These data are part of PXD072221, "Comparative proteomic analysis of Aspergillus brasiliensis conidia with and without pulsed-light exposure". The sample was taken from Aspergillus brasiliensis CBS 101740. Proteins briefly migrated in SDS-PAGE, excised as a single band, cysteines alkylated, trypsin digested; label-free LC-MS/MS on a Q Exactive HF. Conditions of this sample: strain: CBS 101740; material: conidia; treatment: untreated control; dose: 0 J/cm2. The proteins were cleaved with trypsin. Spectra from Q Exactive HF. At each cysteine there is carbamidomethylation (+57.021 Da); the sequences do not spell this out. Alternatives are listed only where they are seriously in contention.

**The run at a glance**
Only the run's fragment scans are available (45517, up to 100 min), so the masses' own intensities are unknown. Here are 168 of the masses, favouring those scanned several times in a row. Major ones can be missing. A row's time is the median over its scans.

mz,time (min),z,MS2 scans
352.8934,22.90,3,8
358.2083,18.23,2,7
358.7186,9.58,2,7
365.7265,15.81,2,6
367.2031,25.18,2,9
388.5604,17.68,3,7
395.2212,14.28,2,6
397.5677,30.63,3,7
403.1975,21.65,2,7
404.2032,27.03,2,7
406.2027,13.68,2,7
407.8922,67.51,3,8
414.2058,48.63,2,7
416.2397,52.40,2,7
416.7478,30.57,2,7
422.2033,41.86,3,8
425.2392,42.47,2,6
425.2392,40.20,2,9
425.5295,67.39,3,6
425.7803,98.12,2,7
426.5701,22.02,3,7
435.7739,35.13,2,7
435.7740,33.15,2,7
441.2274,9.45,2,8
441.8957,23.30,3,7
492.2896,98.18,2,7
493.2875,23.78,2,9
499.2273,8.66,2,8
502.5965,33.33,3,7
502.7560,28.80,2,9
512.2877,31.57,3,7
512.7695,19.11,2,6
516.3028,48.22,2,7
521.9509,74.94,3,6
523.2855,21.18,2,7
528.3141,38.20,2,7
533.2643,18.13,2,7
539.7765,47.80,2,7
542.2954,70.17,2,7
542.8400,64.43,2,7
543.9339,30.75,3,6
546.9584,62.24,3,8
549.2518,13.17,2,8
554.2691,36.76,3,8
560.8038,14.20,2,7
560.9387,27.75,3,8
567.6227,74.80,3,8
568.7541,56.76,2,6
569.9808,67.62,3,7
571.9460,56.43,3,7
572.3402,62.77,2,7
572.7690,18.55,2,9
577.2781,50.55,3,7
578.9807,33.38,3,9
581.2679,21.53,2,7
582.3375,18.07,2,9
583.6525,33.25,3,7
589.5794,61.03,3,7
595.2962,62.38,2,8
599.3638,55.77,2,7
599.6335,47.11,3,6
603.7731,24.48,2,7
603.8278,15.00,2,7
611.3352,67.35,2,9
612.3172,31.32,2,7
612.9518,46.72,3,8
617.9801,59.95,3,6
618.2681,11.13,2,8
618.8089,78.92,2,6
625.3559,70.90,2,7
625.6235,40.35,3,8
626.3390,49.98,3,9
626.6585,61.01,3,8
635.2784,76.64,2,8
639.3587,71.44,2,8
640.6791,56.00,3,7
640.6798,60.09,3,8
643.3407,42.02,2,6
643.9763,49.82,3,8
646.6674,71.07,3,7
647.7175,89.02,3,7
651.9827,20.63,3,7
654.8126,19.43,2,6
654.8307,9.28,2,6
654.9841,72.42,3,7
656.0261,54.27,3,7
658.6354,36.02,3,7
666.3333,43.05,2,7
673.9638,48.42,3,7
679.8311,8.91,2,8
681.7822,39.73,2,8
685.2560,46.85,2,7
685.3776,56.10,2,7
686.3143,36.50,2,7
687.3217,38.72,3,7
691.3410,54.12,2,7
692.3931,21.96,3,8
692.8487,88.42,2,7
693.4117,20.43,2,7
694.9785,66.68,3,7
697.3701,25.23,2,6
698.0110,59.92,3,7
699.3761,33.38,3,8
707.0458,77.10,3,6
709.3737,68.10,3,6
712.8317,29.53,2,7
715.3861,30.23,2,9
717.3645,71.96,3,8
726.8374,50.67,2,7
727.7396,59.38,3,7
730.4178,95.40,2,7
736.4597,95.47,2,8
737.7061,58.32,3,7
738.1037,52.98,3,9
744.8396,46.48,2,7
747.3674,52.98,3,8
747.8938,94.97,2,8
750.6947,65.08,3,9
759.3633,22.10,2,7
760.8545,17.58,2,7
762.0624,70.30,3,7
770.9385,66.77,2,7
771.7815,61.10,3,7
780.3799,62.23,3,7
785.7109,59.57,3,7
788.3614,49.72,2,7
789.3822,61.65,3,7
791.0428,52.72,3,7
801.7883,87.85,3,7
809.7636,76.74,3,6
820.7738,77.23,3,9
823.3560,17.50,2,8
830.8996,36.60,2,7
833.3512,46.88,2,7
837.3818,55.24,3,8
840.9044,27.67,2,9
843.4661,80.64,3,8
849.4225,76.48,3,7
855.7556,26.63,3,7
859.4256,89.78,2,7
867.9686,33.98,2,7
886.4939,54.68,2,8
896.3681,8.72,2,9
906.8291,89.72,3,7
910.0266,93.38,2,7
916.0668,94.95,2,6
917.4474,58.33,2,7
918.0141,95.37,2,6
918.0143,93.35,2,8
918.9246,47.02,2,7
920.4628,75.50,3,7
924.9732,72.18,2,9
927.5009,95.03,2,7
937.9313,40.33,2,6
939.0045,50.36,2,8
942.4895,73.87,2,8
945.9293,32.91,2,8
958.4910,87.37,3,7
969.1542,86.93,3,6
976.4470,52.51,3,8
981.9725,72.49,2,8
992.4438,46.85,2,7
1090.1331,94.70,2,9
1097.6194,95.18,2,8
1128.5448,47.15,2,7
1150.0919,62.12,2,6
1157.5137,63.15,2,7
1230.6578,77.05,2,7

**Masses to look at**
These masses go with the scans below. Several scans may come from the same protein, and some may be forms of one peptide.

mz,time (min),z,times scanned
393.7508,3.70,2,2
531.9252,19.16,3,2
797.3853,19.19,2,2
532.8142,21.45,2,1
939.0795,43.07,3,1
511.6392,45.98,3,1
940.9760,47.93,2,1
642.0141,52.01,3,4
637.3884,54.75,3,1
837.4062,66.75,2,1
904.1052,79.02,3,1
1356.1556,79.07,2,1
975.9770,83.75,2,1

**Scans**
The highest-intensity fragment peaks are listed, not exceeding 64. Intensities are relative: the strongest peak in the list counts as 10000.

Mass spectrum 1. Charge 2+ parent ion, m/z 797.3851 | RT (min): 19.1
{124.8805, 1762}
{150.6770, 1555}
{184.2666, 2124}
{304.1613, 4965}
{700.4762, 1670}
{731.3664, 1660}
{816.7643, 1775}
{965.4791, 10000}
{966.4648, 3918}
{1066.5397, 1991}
What each peak is: {"y(2)": 304.1613, "y(7)": 731.3664, "y(9)": 965.4791, "y(10)": 1066.5397}
Candidates:
#1 EGNNLTPHGGVVDER	very likely
From: Glucose-methanol-choline oxidoreductase N-terminal domain-containing protein (ASPBRDRAFT_197368, A0A1L9UG76)

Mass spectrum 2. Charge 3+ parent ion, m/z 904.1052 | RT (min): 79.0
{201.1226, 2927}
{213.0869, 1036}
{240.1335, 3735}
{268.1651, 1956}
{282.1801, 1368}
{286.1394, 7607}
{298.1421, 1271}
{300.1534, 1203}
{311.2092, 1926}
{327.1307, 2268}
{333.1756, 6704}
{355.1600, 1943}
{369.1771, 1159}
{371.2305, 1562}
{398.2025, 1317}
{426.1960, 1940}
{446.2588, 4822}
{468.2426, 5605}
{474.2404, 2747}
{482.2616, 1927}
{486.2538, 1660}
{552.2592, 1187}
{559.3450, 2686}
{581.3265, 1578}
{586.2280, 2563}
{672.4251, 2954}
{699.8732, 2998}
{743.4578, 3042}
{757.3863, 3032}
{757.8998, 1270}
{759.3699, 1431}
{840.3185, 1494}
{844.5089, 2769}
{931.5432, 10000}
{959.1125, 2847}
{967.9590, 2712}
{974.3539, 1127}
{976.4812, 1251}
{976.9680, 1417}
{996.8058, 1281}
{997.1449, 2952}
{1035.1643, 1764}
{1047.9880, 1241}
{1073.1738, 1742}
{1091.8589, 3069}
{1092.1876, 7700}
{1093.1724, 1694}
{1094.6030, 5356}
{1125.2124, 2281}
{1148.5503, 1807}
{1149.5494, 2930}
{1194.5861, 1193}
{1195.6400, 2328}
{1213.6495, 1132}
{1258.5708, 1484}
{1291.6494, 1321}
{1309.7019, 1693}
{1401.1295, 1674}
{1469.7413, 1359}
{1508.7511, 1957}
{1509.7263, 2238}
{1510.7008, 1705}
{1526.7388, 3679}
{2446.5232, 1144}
What each peak is: {"internal LS": 201.1226, "internal PD": 213.0869, "b(3)": 286.1394, "internal ADL": 300.1534, "internal PDN": 327.1307, "y(3)": 333.1756, "internal PDNV": 426.1960, "y(4)": 446.2588, "b(5)-H2O": 468.2426, "b(5)": 486.2538, "y(5)": 559.3450, "b(6)-H2O": 581.3265, "y(6)": 672.4251, "y(7)": 743.4578, "b(7)": 759.3699, "y(8)": 844.5089, "y(9)": 931.5432, "y(18)-NH3^2": 967.9590, "y(18)^2": 976.4812, "y(19)-NH3^2": 1047.9880, "y(10)": 1094.6030, "y(11)": 1195.6400, "y(12)": 1309.7019, "y(13)": 1469.7413, "y(14)-H2O": 1508.7511, "y(14)-NH3": 1509.7263, "y(14)": 1526.7388}
Candidates:
#1 VADLSICPDNVGCNTYSTALLIGEK	near certain
From: Glucose-methanol-choline oxidoreductase N-terminal domain-containing protein (ASPBRDRAFT_197368, A0A1L9UG76)

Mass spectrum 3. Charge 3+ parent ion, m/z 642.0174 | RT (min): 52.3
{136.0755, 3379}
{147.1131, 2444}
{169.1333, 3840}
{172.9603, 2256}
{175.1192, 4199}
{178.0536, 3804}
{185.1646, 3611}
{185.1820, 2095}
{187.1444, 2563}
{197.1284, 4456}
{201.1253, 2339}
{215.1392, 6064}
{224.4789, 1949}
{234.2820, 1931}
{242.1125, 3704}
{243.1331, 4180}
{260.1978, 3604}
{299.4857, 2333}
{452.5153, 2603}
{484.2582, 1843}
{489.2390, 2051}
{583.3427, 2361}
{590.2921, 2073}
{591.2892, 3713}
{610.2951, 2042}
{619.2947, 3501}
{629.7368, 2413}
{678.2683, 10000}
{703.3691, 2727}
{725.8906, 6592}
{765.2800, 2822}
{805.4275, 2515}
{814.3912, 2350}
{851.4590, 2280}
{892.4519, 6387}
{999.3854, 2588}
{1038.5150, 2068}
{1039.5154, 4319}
What each peak is: no assignments
Candidates: no peptide assigned

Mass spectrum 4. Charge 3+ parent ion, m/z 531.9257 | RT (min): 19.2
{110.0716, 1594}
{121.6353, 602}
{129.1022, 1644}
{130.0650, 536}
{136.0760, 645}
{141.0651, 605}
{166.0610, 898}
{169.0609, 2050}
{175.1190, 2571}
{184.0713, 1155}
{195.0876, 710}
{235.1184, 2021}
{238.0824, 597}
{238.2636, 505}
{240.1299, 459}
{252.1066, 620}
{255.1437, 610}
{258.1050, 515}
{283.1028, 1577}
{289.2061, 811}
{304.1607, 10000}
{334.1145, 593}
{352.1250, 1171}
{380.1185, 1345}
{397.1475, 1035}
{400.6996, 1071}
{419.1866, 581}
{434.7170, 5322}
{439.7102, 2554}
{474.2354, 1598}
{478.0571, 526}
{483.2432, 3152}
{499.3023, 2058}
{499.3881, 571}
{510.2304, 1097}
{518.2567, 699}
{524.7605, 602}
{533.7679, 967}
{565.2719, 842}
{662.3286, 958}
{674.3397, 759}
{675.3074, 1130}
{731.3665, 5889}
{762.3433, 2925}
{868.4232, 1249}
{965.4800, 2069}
Same neutral mass as scan 1, at another charge and at about the same time. Recurring here: scan 1's y(2), y(7) and y(9).
What each peak is: {"Imm-H": 110.0716, "b(2)-H2O": 169.0609, "y(1)": 175.1190, "internal HG": 195.0876, "internal PH": 235.1184, "internal HGG": 252.1066, "b(3)-H2O": 283.1028, "y(2)": 304.1607, "b(4)-H2O": 397.1475, "y(3)": 419.1866, "y(8)^2": 434.7170, "y(9)-H2O^2": 474.2354, "y(9)^2": 483.2432, "b(5)-H2O": 510.2304, "y(4)": 518.2567, "y(10)-H2O^2": 524.7605, "y(10)^2": 533.7679, "y(6)": 674.3397, "y(7)": 731.3665, "y(8)": 868.4232, "y(9)": 965.4800}
Candidates:
#1 EGNNLTPHGGVVDER	near certain
From: Glucose-methanol-choline oxidoreductase N-terminal domain-containing protein (ASPBRDRAFT_197368, A0A1L9UG76)

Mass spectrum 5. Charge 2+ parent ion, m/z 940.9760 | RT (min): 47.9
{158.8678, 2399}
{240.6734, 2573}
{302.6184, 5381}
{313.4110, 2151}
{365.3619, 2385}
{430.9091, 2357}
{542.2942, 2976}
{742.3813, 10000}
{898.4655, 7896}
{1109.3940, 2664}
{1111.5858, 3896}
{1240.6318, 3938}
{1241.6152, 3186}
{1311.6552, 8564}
What each peak is: {"y(8)": 742.3813, "y(10)": 898.4655, "y(12)": 1111.5858, "y(13)": 1240.6318, "y(14)": 1311.6552}
Candidates:
#1 AAGAEGIAENVGVPEAAAGAR	very likely
From: Elongation of fatty acids protein (ASPBRDRAFT_118307, A0A1L9URW9)

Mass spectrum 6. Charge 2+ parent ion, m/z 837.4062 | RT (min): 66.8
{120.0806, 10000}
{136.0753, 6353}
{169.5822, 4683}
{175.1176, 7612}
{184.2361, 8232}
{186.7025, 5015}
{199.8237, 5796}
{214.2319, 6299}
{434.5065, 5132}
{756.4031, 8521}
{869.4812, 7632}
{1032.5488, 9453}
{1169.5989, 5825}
What each peak is: {"Imm-F": 120.0806, "Imm-Y": 136.0753, "y(1)": 175.1176, "y(6)": 756.4031, "y(7)": 869.4812, "y(8)": 1032.5488, "y(9)": 1169.5989}
Candidates:
#1 NFQDHYLTFSVFR	very likely
From: Glucose-methanol-choline oxidoreductase N-terminal domain-containing protein (ASPBRDRAFT_197368, A0A1L9UG76)

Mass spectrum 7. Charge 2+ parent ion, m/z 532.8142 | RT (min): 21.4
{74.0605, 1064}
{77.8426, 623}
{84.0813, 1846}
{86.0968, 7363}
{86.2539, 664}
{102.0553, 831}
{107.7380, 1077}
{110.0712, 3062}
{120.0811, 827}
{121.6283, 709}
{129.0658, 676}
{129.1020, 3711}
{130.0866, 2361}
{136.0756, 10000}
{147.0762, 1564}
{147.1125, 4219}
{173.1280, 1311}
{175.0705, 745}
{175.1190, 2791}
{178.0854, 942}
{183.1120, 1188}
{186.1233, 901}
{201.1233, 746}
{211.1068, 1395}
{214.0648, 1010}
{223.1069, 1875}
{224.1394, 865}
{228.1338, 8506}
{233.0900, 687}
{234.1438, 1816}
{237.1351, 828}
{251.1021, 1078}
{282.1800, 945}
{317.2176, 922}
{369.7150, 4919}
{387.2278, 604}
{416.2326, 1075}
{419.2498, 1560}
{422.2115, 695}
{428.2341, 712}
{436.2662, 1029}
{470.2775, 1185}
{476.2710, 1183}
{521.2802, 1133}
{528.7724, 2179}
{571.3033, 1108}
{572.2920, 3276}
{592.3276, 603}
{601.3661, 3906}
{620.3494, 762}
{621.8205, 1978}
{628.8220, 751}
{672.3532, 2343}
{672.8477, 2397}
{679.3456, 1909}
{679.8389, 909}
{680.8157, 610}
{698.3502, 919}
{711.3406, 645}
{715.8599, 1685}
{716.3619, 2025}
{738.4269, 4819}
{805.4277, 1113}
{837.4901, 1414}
What each peak is: {"Imm-K-NH3": 84.0813, "Imm-L/I": 86.0968, "Imm-H": 110.0712, "y(1)-H2O": 129.1020, "y(1)-NH3": 130.0866, "y(1)": 147.1125, "b(2)-NH3": 211.1068, "b(2)": 228.1338, "internal VH": 237.1351, "y(3)": 317.2176, "y(7)^2": 369.7150, "y(8)^2": 419.2498, "internal HGVQ": 422.2115, "y(9)^2": 476.2710, "b(5)": 521.2802, "y(6)": 601.3661, "b(6)": 620.3494, "y(7)": 738.4269, "b(8)": 805.4277, "y(8)": 837.4901}
Candidates:
#1 LNVHGVQGLK	near certain
From: Glucose-methanol-choline oxidoreductase N-terminal domain-containing protein (ASPBRDRAFT_197368, A0A1L9UG76)

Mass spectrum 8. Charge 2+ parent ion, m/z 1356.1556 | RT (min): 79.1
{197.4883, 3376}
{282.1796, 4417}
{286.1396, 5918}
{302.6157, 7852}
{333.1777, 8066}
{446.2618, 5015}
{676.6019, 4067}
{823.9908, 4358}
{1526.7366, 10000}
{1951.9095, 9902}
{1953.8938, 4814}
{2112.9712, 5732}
What each peak is: {"b(3)": 286.1396, "y(3)": 333.1777, "y(4)": 446.2618, "y(14)": 1526.7366, "y(18)": 1951.9095}
Candidates:
#1 VADLSICPDNVGCNTYSTALLIGEK as its M+1 isotope	long shot
#2 VADLSICPDN[+0.9840]VGCNTYSTALLIGEK	long shot
The 1 Da shift has two readings: isotope or deamidation.
From: Glucose-methanol-choline oxidoreductase N-terminal domain-containing protein (ASPBRDRAFT_197368, A0A1L9UG76), if the peptide is right

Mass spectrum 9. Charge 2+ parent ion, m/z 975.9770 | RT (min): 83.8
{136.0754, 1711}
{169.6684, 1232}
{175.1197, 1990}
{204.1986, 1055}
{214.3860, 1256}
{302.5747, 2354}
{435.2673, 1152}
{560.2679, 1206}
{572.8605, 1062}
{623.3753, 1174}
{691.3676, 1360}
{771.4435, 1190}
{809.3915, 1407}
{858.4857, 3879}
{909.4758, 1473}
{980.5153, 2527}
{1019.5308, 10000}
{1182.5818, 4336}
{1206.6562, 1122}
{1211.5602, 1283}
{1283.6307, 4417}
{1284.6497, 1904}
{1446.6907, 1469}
What each peak is: {"Imm-Y": 136.0754, "y(1)": 175.1197, "y(3)": 435.2673, "y(6)": 809.3915, "y(8)": 1019.5308, "y(9)": 1182.5818, "y(10)": 1283.6307, "y(11)": 1446.6907}
Candidates:
#1 VSFGNYTYPIMQDFLR	very likely
From: Glucose-methanol-choline oxidoreductase N-terminal domain-containing protein (ASPBRDRAFT_197368, A0A1L9UG76)

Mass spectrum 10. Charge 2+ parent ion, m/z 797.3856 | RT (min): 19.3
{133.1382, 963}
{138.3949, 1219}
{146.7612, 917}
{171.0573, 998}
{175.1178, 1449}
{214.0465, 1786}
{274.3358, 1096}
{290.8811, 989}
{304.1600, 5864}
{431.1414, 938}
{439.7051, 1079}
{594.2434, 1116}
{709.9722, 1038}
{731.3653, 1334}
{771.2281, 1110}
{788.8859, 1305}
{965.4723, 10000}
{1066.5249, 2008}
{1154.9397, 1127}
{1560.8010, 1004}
Same precursor as scan 1 and at about the same time. Recurring here: scan 1's y(2), y(7), y(9) and y(10).
What each peak is: {"y(1)": 175.1178, "y(2)": 304.1600, "y(7)": 731.3653, "y(9)": 965.4723, "y(10)": 1066.5249}
Candidates:
#1 EGNNLTPHGGVVDER	very likely
From: Glucose-methanol-choline oxidoreductase N-terminal domain-containing protein (ASPBRDRAFT_197368, A0A1L9UG76)

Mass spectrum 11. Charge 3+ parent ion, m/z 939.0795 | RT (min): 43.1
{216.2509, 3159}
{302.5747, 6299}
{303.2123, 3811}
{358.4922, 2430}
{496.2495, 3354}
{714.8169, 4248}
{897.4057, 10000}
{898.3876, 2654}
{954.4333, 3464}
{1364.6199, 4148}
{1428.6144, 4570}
What each peak is: {"y(2)": 303.2123, "b(5)": 496.2495, "y(12)^2": 714.8169, "b(9)": 897.4057, "y(8)": 954.4333, "y(12)-CH4SO": 1364.6199, "y(12)": 1428.6144}
Candidates:
#1 GSTHIQSADPYETPDFDAGFM[+15.9949]NDKR	toss-up
From: Glucose-methanol-choline oxidoreductase N-terminal domain-containing protein (ASPBRDRAFT_197368, A0A1L9UG76), if the peptide is right

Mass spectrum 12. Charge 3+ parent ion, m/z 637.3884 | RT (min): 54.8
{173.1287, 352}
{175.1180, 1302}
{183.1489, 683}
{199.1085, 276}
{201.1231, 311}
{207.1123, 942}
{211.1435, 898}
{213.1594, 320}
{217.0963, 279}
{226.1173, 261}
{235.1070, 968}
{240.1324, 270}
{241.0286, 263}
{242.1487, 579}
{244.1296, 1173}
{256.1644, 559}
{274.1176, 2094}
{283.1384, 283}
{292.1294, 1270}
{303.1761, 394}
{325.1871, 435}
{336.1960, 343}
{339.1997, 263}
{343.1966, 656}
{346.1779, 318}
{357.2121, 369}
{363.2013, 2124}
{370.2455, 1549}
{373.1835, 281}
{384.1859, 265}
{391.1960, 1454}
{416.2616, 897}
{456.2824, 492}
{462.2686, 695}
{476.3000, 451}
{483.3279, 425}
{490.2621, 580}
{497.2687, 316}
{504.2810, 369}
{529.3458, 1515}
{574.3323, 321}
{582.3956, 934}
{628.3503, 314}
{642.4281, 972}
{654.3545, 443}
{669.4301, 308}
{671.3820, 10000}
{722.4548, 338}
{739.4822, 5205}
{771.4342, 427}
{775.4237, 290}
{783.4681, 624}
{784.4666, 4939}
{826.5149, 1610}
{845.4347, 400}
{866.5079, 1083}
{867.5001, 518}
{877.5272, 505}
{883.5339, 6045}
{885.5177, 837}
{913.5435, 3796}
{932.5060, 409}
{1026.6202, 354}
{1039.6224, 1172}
What each peak is: {"y(1)": 175.1180, "internal VSG-H2O": 226.1173, "b(2)-NH3": 240.1324, "internal VSG": 244.1296, "y(2)": 303.1761, "internal IVSG": 357.2121, "b(3)": 370.2455, "y(3)": 416.2616, "b(4)": 483.3279, "y(4)": 529.3458, "b(5)": 582.3956, "y(5)": 642.4281, "b(6)": 669.4301, "y(6)-NH3": 722.4548, "y(6)": 739.4822, "b(8)": 783.4681, "y(7)": 826.5149, "b(9)-H2O": 866.5079, "b(9)-NH3": 867.5001, "y(8)": 913.5435, "y(9)": 1026.6202}
Candidates:
#1 KQIIVSGGTLSSPLILQR	near certain
From: Glucose-methanol-choline oxidoreductase N-terminal domain-containing protein (ASPBRDRAFT_197368, A0A1L9UG76)
Probably co-isolated: FSGVVLPGQTLR/2 at m/z 637.37, with b(2) 235.1070, b(3) 292.1294, b(4) 391.1960, b(5) 490.2621, y(5) 574.3323, y(6) 671.3820, y(7) 784.4666, y(8) 883.5339, y(10) 1039.6224

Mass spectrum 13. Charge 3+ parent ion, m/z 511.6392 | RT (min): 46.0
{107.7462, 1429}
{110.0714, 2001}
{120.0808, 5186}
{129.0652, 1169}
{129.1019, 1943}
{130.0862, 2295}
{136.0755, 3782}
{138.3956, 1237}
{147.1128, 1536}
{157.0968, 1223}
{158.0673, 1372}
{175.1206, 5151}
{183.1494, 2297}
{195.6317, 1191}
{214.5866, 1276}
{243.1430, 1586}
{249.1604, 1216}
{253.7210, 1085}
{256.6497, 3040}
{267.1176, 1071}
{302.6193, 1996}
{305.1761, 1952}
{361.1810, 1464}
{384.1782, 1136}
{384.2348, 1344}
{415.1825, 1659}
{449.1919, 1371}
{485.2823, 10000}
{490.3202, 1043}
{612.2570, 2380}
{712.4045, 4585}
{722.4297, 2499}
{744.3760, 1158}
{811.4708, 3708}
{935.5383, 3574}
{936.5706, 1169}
What each peak is: {"internal AG": 129.0652, "internal GV-CO": 129.1019, "internal GV": 157.0968, "y(1)": 175.1206, "y(5)^2": 243.1430, "b(5)^2": 256.6497, "b(6)^2": 305.1761, "b(4)": 384.2348, "y(5)": 485.2823, "y(7)": 712.4045, "b(7)": 722.4297, "y(8)": 811.4708, "b(9)": 935.5383}
Candidates:
#1 RAGVQPLVNLPGVGR	near certain
From: Glucose-methanol-choline oxidoreductase N-terminal domain-containing protein (ASPBRDRAFT_197368, A0A1L9UG76)

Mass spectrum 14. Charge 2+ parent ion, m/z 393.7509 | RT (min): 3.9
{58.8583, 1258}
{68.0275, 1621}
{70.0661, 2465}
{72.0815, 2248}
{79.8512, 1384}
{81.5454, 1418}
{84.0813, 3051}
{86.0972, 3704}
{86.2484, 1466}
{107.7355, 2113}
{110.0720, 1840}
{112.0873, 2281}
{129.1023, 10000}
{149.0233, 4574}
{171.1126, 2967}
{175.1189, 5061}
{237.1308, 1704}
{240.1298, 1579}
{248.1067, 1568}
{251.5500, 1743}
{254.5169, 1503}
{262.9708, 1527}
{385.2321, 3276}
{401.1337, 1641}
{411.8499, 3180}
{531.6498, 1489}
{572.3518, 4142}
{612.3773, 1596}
What each peak is: no assignments
Candidates: unidentified

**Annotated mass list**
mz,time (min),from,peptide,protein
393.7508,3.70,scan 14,unassigned,-
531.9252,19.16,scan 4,EGNNLTPHGGVVDER,Glucose-methanol-choline oxidoreductase N-terminal domain-containing protein (A0A1L9UG76)
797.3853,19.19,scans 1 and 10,EGNNLTPHGGVVDER,Glucose-methanol-choline oxidoreductase N-terminal domain-containing protein (A0A1L9UG76)
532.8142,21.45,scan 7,LNVHGVQGLK,Glucose-methanol-choline oxidoreductase N-terminal domain-containing protein (A0A1L9UG76)
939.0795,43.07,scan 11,GSTHIQSADPYETPDFDAGFM[+15.9949]NDKR (uncertain),"Glucose-methanol-choline oxidoreductase N-terminal domain-containing protein (A0A1L9UG76), if the peptide is right"
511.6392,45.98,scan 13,RAGVQPLVNLPGVGR,Glucose-methanol-choline oxidoreductase N-terminal domain-containing protein (A0A1L9UG76)
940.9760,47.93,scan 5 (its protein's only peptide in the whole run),AAGAEGIAENVGVPEAAAGAR,Elongation of fatty acids protein (A0A1L9URW9) (rests on one peptide)
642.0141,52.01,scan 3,unassigned,-
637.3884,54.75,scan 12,KQIIVSGGTLSSPLILQR,Glucose-methanol-choline oxidoreductase N-terminal domain-containing protein (A0A1L9UG76)
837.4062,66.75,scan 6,NFQDHYLTFSVFR,Glucose-methanol-choline oxidoreductase N-terminal domain-containing protein (A0A1L9UG76)
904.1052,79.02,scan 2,VADLSICPDNVGCNTYSTALLIGEK,Glucose-methanol-choline oxidoreductase N-terminal domain-containing protein (A0A1L9UG76)
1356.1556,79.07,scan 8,VADLSICPDNVGCNTYSTALLIGEK as its M+1 isotope (only a guess),"Glucose-methanol-choline oxidoreductase N-terminal domain-containing protein (A0A1L9UG76), if the peptide is right"
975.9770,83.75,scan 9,VSFGNYTYPIMQDFLR,Glucose-methanol-choline oxidoreductase N-terminal domain-containing protein (A0A1L9UG76)

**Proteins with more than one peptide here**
- Scans 1, 2, 4, 6, 7, 9, 10, 12 and 13: 7 peptides of Glucose-methanol-choline oxidoreductase N-terminal domain-containing protein (ASPBRDRAFT_197368, A0A1L9UG76). These scans cover residues 150-165, 262-279, 290-317 and 583-632 of its 667 residues. Scans 8 and 11 may belong here too.